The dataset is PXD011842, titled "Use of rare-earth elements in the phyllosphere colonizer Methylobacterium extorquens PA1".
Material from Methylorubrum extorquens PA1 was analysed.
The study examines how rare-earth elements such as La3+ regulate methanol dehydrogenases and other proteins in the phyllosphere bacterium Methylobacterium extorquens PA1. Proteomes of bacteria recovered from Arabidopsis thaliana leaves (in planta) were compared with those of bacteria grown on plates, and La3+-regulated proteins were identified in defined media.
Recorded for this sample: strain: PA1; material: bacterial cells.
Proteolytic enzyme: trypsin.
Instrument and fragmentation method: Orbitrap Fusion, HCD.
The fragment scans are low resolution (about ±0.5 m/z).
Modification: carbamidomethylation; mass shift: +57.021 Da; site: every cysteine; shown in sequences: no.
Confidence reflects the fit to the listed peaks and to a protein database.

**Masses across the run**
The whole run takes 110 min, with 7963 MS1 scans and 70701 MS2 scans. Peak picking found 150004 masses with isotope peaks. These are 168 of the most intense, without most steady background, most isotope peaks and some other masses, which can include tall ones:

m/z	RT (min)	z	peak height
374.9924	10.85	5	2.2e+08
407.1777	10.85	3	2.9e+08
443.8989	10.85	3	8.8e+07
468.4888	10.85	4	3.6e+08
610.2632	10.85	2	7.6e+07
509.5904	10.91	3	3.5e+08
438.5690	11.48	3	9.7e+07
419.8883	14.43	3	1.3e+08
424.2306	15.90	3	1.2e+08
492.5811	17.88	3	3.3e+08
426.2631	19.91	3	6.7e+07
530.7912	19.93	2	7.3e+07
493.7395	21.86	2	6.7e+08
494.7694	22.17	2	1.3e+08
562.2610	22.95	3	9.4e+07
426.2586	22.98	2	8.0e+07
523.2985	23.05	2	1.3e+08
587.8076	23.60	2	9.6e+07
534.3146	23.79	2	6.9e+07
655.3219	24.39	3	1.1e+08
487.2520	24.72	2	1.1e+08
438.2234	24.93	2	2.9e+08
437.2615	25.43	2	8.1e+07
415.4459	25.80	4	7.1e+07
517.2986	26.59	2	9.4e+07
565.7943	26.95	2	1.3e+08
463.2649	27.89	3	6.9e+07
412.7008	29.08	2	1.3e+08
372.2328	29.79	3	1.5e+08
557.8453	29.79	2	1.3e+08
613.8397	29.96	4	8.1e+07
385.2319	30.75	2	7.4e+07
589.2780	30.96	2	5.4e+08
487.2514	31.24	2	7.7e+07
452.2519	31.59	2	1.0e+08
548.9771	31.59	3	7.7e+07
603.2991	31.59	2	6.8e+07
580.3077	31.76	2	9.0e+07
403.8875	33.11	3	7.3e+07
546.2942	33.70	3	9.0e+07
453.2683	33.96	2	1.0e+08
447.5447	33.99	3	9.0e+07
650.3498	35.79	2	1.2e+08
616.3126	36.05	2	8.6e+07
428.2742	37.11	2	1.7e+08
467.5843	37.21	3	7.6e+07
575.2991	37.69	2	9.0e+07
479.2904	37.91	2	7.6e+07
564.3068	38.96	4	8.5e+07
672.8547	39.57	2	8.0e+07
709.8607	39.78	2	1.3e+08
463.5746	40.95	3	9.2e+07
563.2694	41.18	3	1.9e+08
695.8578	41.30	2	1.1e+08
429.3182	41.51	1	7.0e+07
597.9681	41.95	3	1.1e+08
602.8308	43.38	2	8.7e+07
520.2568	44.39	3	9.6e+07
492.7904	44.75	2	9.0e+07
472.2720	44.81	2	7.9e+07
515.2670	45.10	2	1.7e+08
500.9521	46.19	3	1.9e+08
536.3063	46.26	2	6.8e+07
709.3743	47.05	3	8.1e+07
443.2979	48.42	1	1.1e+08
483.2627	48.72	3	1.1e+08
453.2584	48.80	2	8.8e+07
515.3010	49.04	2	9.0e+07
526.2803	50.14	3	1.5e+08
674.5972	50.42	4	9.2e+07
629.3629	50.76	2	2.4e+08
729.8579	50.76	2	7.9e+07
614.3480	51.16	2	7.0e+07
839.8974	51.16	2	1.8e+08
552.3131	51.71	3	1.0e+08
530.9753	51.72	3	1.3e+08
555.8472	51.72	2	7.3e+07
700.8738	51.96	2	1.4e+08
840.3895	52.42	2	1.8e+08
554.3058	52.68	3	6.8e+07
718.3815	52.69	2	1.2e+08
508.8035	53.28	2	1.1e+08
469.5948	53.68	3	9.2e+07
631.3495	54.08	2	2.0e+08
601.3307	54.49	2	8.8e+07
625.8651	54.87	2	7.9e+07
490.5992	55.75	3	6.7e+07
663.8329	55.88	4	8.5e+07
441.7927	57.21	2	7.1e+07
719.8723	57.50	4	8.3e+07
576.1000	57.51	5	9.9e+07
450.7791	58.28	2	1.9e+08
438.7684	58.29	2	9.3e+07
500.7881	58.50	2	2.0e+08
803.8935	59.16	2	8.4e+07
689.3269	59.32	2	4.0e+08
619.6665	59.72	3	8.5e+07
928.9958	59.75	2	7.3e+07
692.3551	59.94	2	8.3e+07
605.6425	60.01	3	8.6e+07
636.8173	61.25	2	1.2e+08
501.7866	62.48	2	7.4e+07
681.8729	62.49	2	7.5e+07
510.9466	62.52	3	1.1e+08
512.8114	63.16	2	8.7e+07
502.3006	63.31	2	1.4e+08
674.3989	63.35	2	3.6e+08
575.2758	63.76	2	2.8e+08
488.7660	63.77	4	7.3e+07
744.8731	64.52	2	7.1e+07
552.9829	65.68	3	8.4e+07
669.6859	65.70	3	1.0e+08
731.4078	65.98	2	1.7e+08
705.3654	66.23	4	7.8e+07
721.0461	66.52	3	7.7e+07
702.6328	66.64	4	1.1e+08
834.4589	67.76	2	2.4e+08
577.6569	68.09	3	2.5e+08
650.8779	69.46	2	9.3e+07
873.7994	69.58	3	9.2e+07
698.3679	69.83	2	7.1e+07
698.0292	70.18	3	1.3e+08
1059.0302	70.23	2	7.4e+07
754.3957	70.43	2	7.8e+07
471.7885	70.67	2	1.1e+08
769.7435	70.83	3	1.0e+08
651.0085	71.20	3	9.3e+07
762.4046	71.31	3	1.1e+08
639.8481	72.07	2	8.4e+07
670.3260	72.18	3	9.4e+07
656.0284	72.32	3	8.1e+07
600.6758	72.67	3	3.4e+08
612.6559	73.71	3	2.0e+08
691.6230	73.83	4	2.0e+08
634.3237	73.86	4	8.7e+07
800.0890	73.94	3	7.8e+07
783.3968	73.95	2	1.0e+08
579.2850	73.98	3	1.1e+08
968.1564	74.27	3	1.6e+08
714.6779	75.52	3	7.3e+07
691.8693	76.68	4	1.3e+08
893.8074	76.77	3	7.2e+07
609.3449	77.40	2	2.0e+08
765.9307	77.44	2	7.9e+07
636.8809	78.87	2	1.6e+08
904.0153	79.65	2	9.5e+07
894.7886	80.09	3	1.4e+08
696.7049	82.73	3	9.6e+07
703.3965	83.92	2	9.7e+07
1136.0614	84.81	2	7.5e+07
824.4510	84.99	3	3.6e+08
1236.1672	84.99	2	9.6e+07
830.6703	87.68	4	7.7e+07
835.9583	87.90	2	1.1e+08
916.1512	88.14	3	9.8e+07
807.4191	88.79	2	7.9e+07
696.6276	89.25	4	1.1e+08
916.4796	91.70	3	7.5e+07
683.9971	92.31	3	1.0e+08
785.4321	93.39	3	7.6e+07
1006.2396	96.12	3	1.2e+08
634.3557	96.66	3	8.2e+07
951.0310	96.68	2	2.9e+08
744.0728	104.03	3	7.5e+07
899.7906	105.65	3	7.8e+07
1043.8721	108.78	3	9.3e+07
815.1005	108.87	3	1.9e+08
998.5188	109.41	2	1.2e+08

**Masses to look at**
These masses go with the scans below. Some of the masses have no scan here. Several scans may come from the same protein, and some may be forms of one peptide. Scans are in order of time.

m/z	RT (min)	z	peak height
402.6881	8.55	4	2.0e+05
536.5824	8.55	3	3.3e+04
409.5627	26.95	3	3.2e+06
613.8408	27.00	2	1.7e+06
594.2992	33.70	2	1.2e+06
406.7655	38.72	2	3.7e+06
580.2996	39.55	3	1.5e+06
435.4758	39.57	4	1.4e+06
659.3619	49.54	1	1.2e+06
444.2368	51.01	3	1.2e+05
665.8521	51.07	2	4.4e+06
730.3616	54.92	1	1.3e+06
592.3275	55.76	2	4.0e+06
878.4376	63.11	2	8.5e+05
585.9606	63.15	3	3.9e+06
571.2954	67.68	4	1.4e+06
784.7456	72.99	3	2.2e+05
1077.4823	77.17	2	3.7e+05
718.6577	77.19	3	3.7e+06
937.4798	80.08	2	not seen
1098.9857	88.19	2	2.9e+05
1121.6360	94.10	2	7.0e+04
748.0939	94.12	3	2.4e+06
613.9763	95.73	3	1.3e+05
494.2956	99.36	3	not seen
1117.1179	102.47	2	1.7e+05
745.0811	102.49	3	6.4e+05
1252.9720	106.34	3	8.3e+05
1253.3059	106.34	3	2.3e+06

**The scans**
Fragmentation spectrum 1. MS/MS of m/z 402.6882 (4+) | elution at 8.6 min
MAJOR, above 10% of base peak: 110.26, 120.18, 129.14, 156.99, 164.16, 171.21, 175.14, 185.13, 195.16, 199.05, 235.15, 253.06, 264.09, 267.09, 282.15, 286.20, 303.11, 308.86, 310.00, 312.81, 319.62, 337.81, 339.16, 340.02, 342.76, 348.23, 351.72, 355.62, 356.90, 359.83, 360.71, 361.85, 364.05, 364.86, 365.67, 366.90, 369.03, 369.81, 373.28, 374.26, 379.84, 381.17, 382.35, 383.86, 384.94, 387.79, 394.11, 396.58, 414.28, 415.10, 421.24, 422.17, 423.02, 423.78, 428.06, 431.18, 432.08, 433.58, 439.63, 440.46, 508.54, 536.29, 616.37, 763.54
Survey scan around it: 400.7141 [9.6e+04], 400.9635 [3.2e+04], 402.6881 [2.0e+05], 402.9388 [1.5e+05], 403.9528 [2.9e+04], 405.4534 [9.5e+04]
Best hit: N(+0.98)GHGPEHDFGKQQR
Confidence: strong, 95%
Marked peaks:
175.14 → y1+
303.11 → y2+
431.18 → y3+
616.37 → y5+
308.86 → y5++
763.54 → y6+
439.63 → y7++
508.54 → y8++
310.00 → b3+
365.67 → b7++
423.02 → b8++
282.15 → a3+
382.35 → y9+++ or y6++
110.26 → immonium H
120.18 → immonium F
432.08 → y3+ 13C

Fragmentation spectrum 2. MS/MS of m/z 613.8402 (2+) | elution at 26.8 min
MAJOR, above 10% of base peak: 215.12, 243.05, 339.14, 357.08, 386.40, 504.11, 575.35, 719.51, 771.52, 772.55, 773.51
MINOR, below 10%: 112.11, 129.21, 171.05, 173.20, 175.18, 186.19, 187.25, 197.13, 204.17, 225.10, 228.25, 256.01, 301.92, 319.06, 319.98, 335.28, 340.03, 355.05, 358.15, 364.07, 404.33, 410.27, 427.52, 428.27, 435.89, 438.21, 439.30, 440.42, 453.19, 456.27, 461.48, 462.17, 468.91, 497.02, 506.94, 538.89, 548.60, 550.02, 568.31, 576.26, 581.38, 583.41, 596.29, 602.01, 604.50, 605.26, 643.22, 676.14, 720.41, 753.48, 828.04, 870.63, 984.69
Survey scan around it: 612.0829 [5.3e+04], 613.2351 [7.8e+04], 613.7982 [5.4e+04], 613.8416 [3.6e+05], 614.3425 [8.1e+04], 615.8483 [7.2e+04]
Best hit: ELNVPVAGKDGK
Confidence: very strong, 99%
Marked peaks:
204.17 → y2+
319.06 → y3+
504.11 → y5+
575.35 → y6+
771.52 → y8+
386.40 → y8++
870.63 → y9+
984.69 → y10+
243.05 → b2+
357.08 → b3+
456.27 → b4+
129.21 → y1-H2O+
186.19 → y2-H2O+
753.48 → y8-H2O+
225.10 → b2-H2O+
339.14 → b3-H2O+
438.21 → b4-H2O+
215.12 → a2+
428.27 → a4+
358.15 → b3+ 13C
576.26 → y6+ 13C
772.55 → y8+ 13C

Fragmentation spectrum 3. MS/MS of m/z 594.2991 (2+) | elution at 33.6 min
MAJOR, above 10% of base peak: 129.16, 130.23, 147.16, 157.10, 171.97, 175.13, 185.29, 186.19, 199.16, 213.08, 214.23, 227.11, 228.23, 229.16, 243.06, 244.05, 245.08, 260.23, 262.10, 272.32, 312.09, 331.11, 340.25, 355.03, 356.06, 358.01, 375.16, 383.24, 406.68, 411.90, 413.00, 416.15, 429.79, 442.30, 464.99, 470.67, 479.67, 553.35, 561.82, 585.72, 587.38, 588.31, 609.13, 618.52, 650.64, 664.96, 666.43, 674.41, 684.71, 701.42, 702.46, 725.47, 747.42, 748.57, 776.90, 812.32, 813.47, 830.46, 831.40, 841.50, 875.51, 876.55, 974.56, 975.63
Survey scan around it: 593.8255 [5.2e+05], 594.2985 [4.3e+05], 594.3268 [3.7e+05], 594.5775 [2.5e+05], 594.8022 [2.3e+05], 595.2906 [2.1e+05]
Best hit: EDIENGAQALK
Confidence: very strong, 99%
Marked peaks:
147.16 → y1+
260.23 → y2+
331.11 → y3+
587.38 → y6+
701.42 → y7+
830.46 → y8+
245.08 → b2+
129.16 → y1-H2O+
442.30 → y4-NH3+
227.11 → b2-H2O+
340.25 → b3-H2O+
588.31 → y6+ 13C
831.40 → y8+ 13C

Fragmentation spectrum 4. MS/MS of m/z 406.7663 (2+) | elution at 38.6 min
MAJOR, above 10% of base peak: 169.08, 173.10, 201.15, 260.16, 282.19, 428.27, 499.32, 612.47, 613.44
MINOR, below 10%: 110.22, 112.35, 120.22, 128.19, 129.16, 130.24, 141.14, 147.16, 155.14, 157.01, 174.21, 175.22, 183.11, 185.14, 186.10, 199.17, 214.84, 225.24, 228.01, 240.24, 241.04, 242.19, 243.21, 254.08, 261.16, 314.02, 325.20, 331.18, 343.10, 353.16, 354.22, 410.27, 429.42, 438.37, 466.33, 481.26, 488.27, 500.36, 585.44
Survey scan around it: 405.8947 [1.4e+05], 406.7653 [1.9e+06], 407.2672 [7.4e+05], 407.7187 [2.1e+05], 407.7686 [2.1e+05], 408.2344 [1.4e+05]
Best hit: TVLAPALK
Confidence: very strong, 99%
Marked peaks:
147.16 → y1+
260.16 → y2+
331.18 → y3+
428.27 → y4+
499.32 → y5+
612.47 → y6+
201.15 → b2+
129.16 → y1-H2O+
173.10 → a2+
429.42 → y4+ 13C
500.36 → y5+ 13C
613.44 → y6+ 13C

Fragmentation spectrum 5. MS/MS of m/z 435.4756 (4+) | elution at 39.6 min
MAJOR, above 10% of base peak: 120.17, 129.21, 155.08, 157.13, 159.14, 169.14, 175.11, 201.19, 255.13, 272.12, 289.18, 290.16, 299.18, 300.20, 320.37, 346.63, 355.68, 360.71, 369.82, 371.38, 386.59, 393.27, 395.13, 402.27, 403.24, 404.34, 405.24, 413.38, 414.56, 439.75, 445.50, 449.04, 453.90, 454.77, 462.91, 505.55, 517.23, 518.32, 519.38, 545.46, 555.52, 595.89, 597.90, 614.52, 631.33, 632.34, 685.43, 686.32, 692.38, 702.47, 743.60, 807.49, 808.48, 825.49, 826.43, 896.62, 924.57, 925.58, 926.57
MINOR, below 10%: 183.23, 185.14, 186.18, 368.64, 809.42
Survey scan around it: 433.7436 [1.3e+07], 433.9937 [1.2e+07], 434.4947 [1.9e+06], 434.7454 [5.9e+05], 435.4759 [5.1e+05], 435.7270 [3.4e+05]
Best hit: DHRETVSVIANDLNR
Confidence: very strong, 99%
Marked peaks:
175.11 → y1+
289.18 → y2+
402.27 → y3+
517.23 → y4+
631.33 → y5+
702.47 → y6+
320.37 → b5++
369.82 → b6++
825.49 → b7+
413.38 → b7++
924.57 → b8+
462.91 → b8++
519.38 → b9++
157.13 → y1-H2O+
272.12 → y2-NH3+
404.34 → b7-H2O++
453.90 → b8-H2O++
403.24 → y3+ 13C
518.32 → y4+ 13C
632.34 → y5+ 13C
826.43 → b7+ 13C

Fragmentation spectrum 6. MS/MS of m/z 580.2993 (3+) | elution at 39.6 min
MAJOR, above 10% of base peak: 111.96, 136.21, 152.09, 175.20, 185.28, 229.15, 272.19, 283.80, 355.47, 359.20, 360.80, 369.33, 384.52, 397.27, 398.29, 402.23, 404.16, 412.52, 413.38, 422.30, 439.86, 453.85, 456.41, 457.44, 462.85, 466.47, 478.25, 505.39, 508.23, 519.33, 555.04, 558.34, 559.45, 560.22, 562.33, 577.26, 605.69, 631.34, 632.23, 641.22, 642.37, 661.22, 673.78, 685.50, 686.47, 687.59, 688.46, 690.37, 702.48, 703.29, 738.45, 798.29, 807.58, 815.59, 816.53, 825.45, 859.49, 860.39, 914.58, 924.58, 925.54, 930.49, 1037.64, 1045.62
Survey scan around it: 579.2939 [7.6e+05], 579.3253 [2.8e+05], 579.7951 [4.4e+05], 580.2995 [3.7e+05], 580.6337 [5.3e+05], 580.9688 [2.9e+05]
The same neutral mass as scan 5, in a different charge state and at about the same time. The peaks in common include scan 5's b7++, b8+, b8++, b9++, y1+, y3+, y5+ and y6+.
Best hit: DHRETVSVIANDLNR
Confidence: very strong, 99%
Marked peaks:
175.20 → y1+
402.23 → y3+
631.34 → y5+
702.48 → y6+
815.59 → y7+
914.58 → y8+
738.45 → b6+
825.45 → b7+
413.38 → b7++
924.58 → b8+
462.85 → b8++
1037.64 → b9+
519.33 → b9++
555.04 → b10++
272.19 → y2-NH3+
453.85 → b8-H2O++
632.23 → y5+ 13C
703.29 → y6+ 13C
816.53 → y7+ 13C
925.54 → b8+ 13C

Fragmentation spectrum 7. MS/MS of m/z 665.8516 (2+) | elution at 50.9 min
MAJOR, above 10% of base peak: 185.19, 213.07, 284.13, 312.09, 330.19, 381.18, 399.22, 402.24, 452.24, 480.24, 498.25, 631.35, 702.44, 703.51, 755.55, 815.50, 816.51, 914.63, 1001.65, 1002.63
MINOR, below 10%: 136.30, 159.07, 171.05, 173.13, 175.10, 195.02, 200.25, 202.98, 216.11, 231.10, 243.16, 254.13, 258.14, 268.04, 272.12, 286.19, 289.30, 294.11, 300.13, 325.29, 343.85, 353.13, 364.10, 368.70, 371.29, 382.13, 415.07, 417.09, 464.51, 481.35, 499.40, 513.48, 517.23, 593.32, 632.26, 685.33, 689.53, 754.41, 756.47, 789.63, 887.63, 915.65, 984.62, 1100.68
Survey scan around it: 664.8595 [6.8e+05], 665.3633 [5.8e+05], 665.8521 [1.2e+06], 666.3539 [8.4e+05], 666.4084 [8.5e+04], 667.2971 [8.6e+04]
Against scan 5, this peptide measures about 408.18 Da lighter. Shared peaks include scan 5's y1+, y2+, y3+, y4+, y5+ and y6+. Moved by the same mass: that scan's b7+ to 417.09 (b4+ here).
Best hit: ETVSVIANDLNR
Confidence: very strong, 99%
Marked peaks:
175.10 → y1+
289.30 → y2+
402.24 → y3+
517.23 → y4+
631.35 → y5+
702.44 → y6+
815.50 → y7+
914.63 → y8+
1001.65 → y9+
1100.68 → y10+
231.10 → b2+
330.19 → b3+
417.09 → b4+
272.12 → y2-NH3+
685.33 → y6-NH3+
984.62 → y9-NH3+
213.07 → b2-H2O+
312.09 → b3-H2O+
399.22 → b4-H2O+
498.25 → b5-H2O+
632.26 → y5+ 13C
703.51 → y6+ 13C
816.51 → y7+ 13C
915.65 → y8+ 13C
1002.63 → y9+ 13C

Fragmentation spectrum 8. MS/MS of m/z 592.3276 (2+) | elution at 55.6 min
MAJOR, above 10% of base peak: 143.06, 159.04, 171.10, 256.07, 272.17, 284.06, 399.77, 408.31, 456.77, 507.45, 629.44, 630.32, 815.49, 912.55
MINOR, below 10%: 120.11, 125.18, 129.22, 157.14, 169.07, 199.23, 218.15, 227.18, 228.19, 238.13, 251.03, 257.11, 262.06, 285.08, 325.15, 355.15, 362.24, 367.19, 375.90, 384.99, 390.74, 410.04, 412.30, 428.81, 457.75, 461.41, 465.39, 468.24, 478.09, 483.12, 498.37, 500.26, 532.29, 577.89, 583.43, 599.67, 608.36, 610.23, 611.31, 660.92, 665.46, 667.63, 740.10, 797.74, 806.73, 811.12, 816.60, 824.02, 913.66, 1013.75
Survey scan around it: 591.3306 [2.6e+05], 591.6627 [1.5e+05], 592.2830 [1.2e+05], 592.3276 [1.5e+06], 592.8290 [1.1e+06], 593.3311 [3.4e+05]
Best hit: GITPWPAVGSAK
Confidence: very strong, 99%
Marked peaks:
218.15 → y2+
362.24 → y4+
461.41 → y5+
532.29 → y6+
629.44 → y7+
815.49 → y8+
408.31 → y8++
912.55 → y9+
456.77 → y9++
507.45 → y10++
171.10 → b2+
272.17 → b3+
129.22 → y1-H2O+
611.31 → y7-H2O+
498.37 → y10-H2O++
143.06 → a2+
583.43 → parent-H2O++
159.04 → immonium W
630.32 → y7+ 13C
816.60 → y8+ 13C
913.66 → y9+ 13C

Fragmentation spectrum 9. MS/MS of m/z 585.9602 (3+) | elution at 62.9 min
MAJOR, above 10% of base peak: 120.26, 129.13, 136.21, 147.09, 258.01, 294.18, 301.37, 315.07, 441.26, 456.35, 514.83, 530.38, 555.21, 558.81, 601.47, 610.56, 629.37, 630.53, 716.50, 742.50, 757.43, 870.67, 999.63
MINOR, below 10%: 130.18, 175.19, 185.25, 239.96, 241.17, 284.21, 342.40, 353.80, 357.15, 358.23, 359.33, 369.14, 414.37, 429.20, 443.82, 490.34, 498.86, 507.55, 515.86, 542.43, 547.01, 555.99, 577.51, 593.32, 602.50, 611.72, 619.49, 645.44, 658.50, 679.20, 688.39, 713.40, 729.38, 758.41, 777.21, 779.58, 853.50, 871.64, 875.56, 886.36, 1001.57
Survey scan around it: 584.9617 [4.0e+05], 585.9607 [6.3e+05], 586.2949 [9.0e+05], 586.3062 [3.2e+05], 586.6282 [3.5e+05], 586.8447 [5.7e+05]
Best hit: SRGDGGVQEQLSTFFK
Confidence: very strong, 99%
Marked peaks:
147.09 → y1+
294.18 → y2+
441.26 → y3+
542.43 → y4+
742.50 → y6+
870.67 → y7+
999.63 → y8+
301.37 → b3+
530.38 → b6+
757.43 → b8+
886.36 → b9+
443.82 → b9++
658.50 → b13++
129.13 → y1-H2O+
853.50 → y7-NH3+
284.21 → b3-NH3+
498.86 → b10-H2O++
601.47 → a7+
629.37 → y5+ or b7+
120.26 → immonium F
758.41 → b8+ 13C
871.64 → y7+ 13C

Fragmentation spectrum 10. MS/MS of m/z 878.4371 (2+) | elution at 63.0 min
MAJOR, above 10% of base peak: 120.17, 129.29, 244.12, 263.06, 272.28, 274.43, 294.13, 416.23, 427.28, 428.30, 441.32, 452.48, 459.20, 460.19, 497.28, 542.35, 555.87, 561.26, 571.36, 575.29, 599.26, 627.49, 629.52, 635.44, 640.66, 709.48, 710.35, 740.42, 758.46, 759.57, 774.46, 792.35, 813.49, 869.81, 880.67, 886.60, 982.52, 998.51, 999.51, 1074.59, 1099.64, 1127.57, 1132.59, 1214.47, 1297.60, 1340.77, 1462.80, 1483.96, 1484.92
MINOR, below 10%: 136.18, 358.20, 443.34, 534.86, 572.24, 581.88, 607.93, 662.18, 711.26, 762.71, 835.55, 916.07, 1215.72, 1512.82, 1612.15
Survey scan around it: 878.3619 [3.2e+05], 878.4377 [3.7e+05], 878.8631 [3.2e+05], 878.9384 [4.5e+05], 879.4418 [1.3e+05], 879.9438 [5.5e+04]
Same neutral mass as scan 9, at another charge and at about the same time. Recurring here: that scan's b9+, y2+, y3+ and y4+.
Best hit: SRGDGGVQEQLSTFFK
Confidence: very strong, 99%
Marked peaks:
294.13 → y2+
441.32 → y3+
542.35 → y4+
1340.77 → y12+
1512.82 → y14+
244.12 → b2+
416.23 → b4+
886.60 → b9+
1214.47 → b12+
1462.80 → b14+
129.29 → y1-H2O+
982.52 → y8-NH3+
740.42 → b8-NH3+
1297.60 → b13-H2O+
629.52 → y5+ or b7+
1127.57 → y9+ or b11+
869.81 → parent-H2O++
120.17 → immonium F

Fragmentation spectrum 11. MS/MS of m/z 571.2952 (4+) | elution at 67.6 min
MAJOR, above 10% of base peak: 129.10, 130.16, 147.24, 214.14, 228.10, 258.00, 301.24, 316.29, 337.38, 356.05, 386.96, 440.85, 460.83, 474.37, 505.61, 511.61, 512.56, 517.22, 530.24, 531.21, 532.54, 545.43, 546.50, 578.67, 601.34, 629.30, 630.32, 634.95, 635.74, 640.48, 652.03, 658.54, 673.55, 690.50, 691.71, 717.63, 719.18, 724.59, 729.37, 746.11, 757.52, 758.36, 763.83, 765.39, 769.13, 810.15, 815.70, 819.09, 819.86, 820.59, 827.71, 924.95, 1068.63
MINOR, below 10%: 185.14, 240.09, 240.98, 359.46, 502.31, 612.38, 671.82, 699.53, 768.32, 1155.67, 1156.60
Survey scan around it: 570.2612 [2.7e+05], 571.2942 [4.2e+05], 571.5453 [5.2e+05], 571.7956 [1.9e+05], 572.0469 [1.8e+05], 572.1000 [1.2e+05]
Against scan 9, the neutral mass is about 526.29 Da heavier. The peaks in common include that scan's b3+, b6+, b8+, b13++ and y1+. Moved by the same mass: that scan's y2+ to 820.59 (y7+ here), y4+ to 1068.63 (y9+ here).
Best hit: SRGDGGVQEQLSTFFKAPMVK
Confidence: very strong, 99%
Marked peaks:
147.24 → y1+
474.37 → y4+
545.43 → y5+
673.55 → y6+
337.38 → y6++
820.59 → y7+
1068.63 → y9+
1155.67 → y10+
578.67 → y10++
634.95 → y11++
763.83 → y13++
827.71 → y14++
301.24 → b3+
530.24 → b6+
629.30 → b7+
757.52 → b8+
658.54 → b13++
502.31 → a6+
601.34 → a7+
729.37 → a8+
531.21 → b6+ 13C
630.32 → b7+ 13C

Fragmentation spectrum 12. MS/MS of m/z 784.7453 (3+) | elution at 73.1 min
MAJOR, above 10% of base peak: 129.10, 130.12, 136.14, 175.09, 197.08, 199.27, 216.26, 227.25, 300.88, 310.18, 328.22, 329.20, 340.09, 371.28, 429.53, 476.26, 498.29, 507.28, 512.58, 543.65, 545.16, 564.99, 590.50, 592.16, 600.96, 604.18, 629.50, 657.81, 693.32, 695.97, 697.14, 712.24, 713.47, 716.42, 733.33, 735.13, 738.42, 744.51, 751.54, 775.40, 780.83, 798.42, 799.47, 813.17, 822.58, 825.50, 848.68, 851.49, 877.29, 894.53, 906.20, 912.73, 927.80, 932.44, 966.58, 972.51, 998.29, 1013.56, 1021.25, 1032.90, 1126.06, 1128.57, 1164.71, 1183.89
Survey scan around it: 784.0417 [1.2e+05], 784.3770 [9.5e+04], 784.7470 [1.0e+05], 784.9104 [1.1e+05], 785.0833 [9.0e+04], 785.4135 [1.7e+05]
Compared with scan 8, this peptide measures about 1168.57 Da heavier. Recurring here: that scan's y7+, y9+ and y10++.
Best hit: EDIENGAQALKGITPWPAVGSAK
Confidence: strong, 90%
Marked peaks:
629.50 → y7+
912.73 → y9+
1013.56 → y10+
507.28 → y10++
1183.89 → y12+
592.16 → y12++
998.29 → y20++
129.10 → y1-H2O+
798.42 → y8-NH3+
894.53 → y9-H2O+

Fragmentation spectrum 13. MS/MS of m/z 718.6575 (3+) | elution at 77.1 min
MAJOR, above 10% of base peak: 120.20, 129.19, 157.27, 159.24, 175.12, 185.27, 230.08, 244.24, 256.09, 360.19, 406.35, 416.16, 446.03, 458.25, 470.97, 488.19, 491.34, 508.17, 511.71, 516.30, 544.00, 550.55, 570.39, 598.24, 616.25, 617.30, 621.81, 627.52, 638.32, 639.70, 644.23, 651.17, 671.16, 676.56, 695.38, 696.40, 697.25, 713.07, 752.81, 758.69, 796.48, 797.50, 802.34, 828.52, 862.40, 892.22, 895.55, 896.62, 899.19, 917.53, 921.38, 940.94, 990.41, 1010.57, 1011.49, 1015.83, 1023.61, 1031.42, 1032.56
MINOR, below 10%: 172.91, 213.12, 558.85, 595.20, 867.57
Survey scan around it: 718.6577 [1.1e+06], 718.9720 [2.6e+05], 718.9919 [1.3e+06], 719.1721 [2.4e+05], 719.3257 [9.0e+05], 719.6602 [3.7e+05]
Best hit: GDDKEAWDNIDVTGFMGQR
Confidence: very strong, 99%
Marked peaks:
175.12 → y1+
360.19 → y3+
491.34 → y4+
638.32 → y5+
695.38 → y6+
796.48 → y7+
895.55 → y8+
1010.57 → y9+
416.16 → b4+
616.25 → b6+
802.34 → b7+
1031.42 → b9+
516.30 → b9++
990.41 → b18++
598.24 → b6-H2O+
917.53 → b17-H2O++ or b8+
120.20 → immonium F
159.24 → immonium W
696.40 → y6+ 13C
797.50 → y7+ 13C
896.62 → y8+ 13C
1011.49 → y9+ 13C
1032.56 → b9+ 13C

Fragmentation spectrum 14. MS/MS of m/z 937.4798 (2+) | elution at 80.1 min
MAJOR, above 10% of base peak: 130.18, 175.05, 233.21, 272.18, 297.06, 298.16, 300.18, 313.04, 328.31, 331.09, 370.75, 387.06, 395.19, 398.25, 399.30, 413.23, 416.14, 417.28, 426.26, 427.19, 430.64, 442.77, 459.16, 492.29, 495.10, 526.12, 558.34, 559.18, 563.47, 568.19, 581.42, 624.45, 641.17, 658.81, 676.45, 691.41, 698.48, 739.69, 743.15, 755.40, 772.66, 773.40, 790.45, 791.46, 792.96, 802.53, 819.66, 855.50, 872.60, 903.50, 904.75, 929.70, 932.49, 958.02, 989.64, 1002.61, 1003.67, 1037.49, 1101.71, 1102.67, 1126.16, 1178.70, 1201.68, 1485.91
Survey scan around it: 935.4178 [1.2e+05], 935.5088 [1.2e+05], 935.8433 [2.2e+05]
Best hit: ESNLDDVVVINLASTER
Confidence: very strong, 99%
Marked peaks:
175.05 → y1+
492.29 → y4+
563.47 → y5+
676.45 → y6+
790.45 → y7+
903.50 → y8+
1002.61 → y9+
1101.71 → y10+
772.66 → y14++
331.09 → b3+
559.18 → b5+
773.40 → b7+
426.26 → b4-H2O+
427.19 → b4-NH3+
755.40 → b7-H2O+
791.46 → y7+ 13C
1003.67 → y9+ 13C
1102.67 → y10+ 13C

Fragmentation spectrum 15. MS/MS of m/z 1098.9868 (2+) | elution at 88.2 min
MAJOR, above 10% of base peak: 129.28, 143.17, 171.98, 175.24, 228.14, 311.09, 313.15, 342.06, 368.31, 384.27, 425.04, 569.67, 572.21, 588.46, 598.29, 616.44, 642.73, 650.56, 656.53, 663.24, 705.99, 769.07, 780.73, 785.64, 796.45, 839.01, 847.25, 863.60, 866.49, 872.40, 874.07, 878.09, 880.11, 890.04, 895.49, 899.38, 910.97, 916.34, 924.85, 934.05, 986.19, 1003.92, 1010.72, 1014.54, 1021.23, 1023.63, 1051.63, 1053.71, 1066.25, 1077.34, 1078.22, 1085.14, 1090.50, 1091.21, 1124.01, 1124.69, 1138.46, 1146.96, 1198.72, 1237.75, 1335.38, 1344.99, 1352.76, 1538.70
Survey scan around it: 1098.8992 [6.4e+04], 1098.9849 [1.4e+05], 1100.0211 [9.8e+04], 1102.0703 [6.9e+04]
Relative to scan 13, the neutral mass is about 43.01 Da heavier. The peaks in common include that scan's y1+, y7+, y8+ and y9+.
Best hit: (+43.01)-GDDKEAWDNIDVTGFMGQR
Confidence: weak, 60%
Also possible: something unlisted, weak, 40%
Marked peaks:
175.24 → y1+
796.45 → y7+
895.49 → y8+
1010.72 → y9+
1237.75 → y11+
1352.76 → y12+
1538.70 → y13+
934.05 → y16++
588.46 → b5+
780.73 → b14++
313.15 → b3-H2O+

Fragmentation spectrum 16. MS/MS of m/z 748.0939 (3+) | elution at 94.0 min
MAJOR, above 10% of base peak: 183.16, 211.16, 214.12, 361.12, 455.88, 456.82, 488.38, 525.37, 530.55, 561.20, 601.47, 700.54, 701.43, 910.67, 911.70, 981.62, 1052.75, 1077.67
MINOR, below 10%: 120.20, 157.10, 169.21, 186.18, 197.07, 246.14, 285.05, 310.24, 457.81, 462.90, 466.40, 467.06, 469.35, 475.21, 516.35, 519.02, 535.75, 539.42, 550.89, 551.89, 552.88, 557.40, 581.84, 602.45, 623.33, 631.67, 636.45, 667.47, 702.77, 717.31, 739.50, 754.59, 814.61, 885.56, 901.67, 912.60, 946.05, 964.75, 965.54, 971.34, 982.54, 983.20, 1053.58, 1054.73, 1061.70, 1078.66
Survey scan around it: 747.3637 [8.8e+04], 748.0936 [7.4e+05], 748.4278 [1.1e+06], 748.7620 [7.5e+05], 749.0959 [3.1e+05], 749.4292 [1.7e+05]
Best hit: VNFLCKDSILAAPLVIEIAR
Confidence: very strong, 99%
Marked peaks:
246.14 → y2+
488.38 → y4+
601.47 → y5+
700.54 → y6+
910.67 → y8+
455.88 → y8++
981.62 → y9+
1052.75 → y10+
214.12 → b2+
1077.67 → b9+
539.42 → b9++
530.55 → b9-H2O++
186.18 → a2+
120.20 → immonium F
602.45 → y5+ 13C
701.43 → y6+ 13C
911.70 → y8+ 13C
982.54 → y9+ 13C
1053.58 → y10+ 13C
1078.66 → b9+ 13C

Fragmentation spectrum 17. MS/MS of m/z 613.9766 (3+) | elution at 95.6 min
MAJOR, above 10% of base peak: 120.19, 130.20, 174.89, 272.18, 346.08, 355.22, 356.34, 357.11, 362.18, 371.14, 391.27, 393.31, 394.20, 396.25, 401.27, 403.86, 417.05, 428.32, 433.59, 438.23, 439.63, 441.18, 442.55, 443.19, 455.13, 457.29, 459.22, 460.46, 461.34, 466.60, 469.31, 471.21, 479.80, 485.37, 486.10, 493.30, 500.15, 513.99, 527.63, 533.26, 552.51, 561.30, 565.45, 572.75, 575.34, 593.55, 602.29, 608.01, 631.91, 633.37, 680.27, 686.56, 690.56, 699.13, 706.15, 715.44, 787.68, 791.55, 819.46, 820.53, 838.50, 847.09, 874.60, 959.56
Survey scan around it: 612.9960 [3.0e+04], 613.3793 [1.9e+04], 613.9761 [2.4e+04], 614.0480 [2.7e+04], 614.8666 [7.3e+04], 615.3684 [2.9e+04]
Best hit: (-17.03)-QLHVDGWFSTNILGNR
Confidence: very strong, 99%
Marked peaks:
346.08 → y3+
459.22 → y4+
686.56 → y6+
787.68 → y7+
874.60 → y8+
690.56 → y12++
362.18 → b3+
633.37 → b6+
819.46 → b7+
527.63 → b9++
272.18 → y2-NH3+
608.01 → parent-H2O+++
120.19 → immonium F
820.53 → b7+ 13C

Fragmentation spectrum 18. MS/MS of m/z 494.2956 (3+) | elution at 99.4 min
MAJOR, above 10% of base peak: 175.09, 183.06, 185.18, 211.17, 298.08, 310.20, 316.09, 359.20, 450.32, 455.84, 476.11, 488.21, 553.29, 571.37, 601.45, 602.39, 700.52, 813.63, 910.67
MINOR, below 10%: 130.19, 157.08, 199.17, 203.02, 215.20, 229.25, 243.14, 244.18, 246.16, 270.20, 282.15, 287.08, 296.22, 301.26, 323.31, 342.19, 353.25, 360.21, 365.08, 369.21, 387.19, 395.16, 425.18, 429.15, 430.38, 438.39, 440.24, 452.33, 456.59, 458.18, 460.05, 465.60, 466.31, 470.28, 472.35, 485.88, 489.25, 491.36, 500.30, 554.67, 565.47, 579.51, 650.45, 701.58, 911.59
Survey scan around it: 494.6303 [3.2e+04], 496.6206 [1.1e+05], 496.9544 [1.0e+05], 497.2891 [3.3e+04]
Against scan 16, the neutral mass is about 761.39 Da lighter. Recurring here: that scan's y2+, y4+, y5+, y6+, y8+ and y8++. Shifted by that mass: scan 16's b9+ to 316.09 (b3+ here).
Best hit: DSILAAPLVIEIAR
Confidence: very strong, 99%
Marked peaks:
175.09 → y1+
246.16 → y2+
359.20 → y3+
488.21 → y4+
601.45 → y5+
301.26 → y5++
700.52 → y6+
813.63 → y7+
910.67 → y8+
455.84 → y8++
491.36 → y9++
203.02 → b2+
316.09 → b3+
429.15 → b4+
500.30 → b5+
571.37 → b6+
157.08 → y1-H2O+
470.28 → y4-H2O+
185.18 → b2-H2O+
298.08 → b3-H2O+
553.29 → b6-H2O+ or b11-H2O++
360.21 → y3+ 13C
489.25 → y4+ 13C
602.39 → y5+ 13C
701.58 → y6+ 13C
911.59 → y8+ 13C

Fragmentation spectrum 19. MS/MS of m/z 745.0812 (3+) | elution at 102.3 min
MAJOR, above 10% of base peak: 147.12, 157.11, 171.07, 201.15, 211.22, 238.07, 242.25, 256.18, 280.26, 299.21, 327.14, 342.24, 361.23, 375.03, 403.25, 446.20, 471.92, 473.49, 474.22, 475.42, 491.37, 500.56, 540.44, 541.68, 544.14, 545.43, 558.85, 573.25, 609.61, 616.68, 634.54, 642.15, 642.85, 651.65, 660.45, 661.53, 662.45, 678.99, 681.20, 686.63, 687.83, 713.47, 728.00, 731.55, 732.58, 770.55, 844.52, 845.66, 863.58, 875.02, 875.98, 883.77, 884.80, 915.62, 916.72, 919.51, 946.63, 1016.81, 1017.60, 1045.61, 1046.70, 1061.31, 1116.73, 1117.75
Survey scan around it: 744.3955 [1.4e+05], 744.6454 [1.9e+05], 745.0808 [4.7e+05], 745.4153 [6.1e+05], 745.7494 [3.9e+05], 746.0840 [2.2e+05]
Best hit: VGVAFVGMGGAVATTAIAGIETIK
Confidence: very strong, 99%
Marked peaks:
147.12 → y1+
361.23 → y3+
660.45 → y6+
731.55 → y7+
844.52 → y8+
915.62 → y9+
1016.81 → y10+
157.11 → b2+
256.18 → b3+
327.14 → b4+
474.22 → b5+
573.25 → b6+
946.63 → b11+
1045.61 → b12+
1116.73 → b13+
558.85 → b13++
609.61 → b14++
242.25 → y2-H2O+
713.47 → y7-H2O+
686.63 → b16-H2O++
863.58 → b20-H2O++
661.53 → y6+ 13C
732.58 → y7+ 13C
845.66 → y8+ 13C
1046.70 → b12+ 13C

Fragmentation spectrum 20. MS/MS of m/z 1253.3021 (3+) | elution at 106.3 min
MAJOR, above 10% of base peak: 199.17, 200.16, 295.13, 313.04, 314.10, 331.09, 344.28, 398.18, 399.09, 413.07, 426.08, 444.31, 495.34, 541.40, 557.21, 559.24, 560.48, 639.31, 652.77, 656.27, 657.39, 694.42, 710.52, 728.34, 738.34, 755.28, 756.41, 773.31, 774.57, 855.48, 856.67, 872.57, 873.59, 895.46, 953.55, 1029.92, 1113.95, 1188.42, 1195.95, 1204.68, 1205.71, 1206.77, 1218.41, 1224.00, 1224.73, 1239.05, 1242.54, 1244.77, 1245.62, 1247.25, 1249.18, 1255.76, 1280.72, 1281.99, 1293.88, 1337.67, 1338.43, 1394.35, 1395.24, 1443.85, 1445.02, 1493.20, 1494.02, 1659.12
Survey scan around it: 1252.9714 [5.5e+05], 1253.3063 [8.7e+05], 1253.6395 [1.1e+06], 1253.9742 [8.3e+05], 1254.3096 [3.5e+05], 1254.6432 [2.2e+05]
Best hit: ESNLDDVVVINLASTERWPDLSVPVLN(+0.98)SAEAFEK
Confidence: very weak, 15%
Also possible: ESNLDDVVVIN(+0.98)LASTERWPDLSVPVLNSAEAFEK, very weak, 15%; something unlisted, moderate, 70%
The site of the modification is ambiguous.
Marked peaks under the best match:
694.42 → y6+
652.77 → y12++
1029.92 → y18++
1188.42 → y21++
1224.00 → y22++
1280.72 → y23++
1337.67 → y24++
1394.35 → y25++
1443.85 → y26++
1493.20 → y27++
331.09 → b3+
444.31 → b4+
559.24 → b5+
773.31 → b7+
872.57 → b8+
199.17 → b2-H2O+
313.04 → b3-H2O+
656.27 → b6-H2O+
755.28 → b7-H2O+
855.48 → b8-NH3+
953.55 → b9-H2O+
1247.25 → parent-H2O+++
856.67 → b8-NH3+ 13C

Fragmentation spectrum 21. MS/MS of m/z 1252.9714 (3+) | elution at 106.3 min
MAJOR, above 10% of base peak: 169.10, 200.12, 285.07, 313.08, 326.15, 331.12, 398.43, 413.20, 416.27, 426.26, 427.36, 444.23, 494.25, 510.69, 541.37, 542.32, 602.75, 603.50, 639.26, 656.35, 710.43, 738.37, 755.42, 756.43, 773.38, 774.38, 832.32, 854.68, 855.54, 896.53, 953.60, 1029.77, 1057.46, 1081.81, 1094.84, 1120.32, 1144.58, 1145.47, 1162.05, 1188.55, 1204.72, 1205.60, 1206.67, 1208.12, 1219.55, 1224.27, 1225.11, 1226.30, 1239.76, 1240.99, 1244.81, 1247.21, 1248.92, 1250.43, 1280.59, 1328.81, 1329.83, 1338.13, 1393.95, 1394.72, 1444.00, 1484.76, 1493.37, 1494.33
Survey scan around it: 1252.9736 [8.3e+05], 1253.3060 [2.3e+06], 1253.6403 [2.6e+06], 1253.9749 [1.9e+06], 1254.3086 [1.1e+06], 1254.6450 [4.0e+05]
Best hit: ESNLDDVVVINLASTERWPDLSVPVLNSAEAFEK
Confidence: strong, 90%
Marked peaks:
494.25 → y4+
1204.72 → y11+
602.75 → y11++
1029.77 → y18++
1144.58 → y20++
1188.55 → y21++
1280.59 → y23++
1393.95 → y25++
331.12 → b3+
444.23 → b4+
773.38 → b7+
313.08 → b3-H2O+
426.26 → b4-H2O+
541.37 → b5-H2O+
755.42 → b7-H2O+
953.60 → b9-H2O+
416.27 → a4+
656.35 → b6-H2O+ or b12++
1247.21 → parent-H2O+++
774.38 → b7+ 13C
1205.60 → y11+ 13C

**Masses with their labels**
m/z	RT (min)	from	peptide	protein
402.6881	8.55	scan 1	N(+0.98)GHGPEHDFGKQQR	Inositol-3-phosphate synthase (A0A1S1P4I2)
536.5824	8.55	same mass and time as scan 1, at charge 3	N(+0.98)GHGPEHDFGKQQR	Inositol-3-phosphate synthase (A0A1S1P4I2)
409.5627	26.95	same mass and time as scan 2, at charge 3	ELNVPVAGKDGK	Inositol-3-phosphate synthase (A0A1S1P4I2)
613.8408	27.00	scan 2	ELNVPVAGKDGK	Inositol-3-phosphate synthase (A0A1S1P4I2)
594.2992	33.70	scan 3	EDIENGAQALK	Inositol-3-phosphate synthase (A0A1S1P4I2)
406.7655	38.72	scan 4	TVLAPALK	Inositol-3-phosphate synthase (A0A1S1P4I2)
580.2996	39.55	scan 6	DHRETVSVIANDLNR	Inositol-3-phosphate synthase (A0A1S1P4I2)
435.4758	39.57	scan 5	DHRETVSVIANDLNR	Inositol-3-phosphate synthase (A0A1S1P4I2)
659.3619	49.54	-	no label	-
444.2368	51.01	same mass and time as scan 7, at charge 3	ETVSVIANDLNR	Inositol-3-phosphate synthase (A0A1S1P4I2)
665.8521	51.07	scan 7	ETVSVIANDLNR	Inositol-3-phosphate synthase (A0A1S1P4I2)
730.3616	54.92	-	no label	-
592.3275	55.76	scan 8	GITPWPAVGSAK	Inositol-3-phosphate synthase (A0A1S1P4I2)
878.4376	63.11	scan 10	SRGDGGVQEQLSTFFK	Inositol-3-phosphate synthase (A0A1S1P4I2)
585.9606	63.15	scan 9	SRGDGGVQEQLSTFFK	Inositol-3-phosphate synthase (A0A1S1P4I2)
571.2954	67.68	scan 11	SRGDGGVQEQLSTFFKAPMVK	Inositol-3-phosphate synthase (A0A1S1P4I2)
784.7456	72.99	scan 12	EDIENGAQALKGITPWPAVGSAK	Inositol-3-phosphate synthase (A0A1S1P4I2)
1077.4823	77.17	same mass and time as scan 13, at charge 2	GDDKEAWDNIDVTGFMGQR	Inositol-3-phosphate synthase (A0A1S1P4I2)
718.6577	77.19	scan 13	GDDKEAWDNIDVTGFMGQR	Inositol-3-phosphate synthase (A0A1S1P4I2)
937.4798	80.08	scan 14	ESNLDDVVVINLASTER	Inositol-3-phosphate synthase (A0A1S1P4I2)
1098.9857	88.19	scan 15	(+43.01)-GDDKEAWDNIDVTGFMGQR (uncertain)	Inositol-3-phosphate synthase (A0A1S1P4I2), if the peptide is right
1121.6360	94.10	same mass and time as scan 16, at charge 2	VNFLCKDSILAAPLVIEIAR	Inositol-3-phosphate synthase (A0A1S1P4I2)
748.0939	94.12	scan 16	VNFLCKDSILAAPLVIEIAR	Inositol-3-phosphate synthase (A0A1S1P4I2)
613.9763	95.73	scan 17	(-17.03)-QLHVDGWFSTNILGNR	Inositol-3-phosphate synthase (A0A1S1P4I2)
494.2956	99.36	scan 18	DSILAAPLVIEIAR	Inositol-3-phosphate synthase (A0A1S1P4I2)
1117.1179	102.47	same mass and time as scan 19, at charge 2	VGVAFVGMGGAVATTAIAGIETIK	Inositol-3-phosphate synthase (A0A1S1P4I2)
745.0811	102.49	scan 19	VGVAFVGMGGAVATTAIAGIETIK	Inositol-3-phosphate synthase (A0A1S1P4I2)
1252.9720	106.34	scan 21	ESNLDDVVVINLASTERWPDLSVPVLNSAEAFEK	Inositol-3-phosphate synthase (A0A1S1P4I2)
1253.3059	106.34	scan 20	ESNLDDVVVINLASTERWPDLSVPVLN(+0.98)SAEAFEK (only a guess)	Inositol-3-phosphate synthase (A0A1S1P4I2), if the peptide is right

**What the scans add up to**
- Scans 1, 2, 3, 4, 5, 6, 7, 8, 9, 10, 11, 12, 13, 14, 16, 17, 18, 19 and 21: 17 peptides of Inositol-3-phosphate synthase (BK022_13930, A0A1S1P4I2, Methylorubrum extorquens). These scans cover residues 9-32, 82-104, 119-133, 137-170, 216-227, 235-242, 245-260, 304-322, 327-346 and 353-387 of its 397 residues. Scans 15 and 20 may belong here too.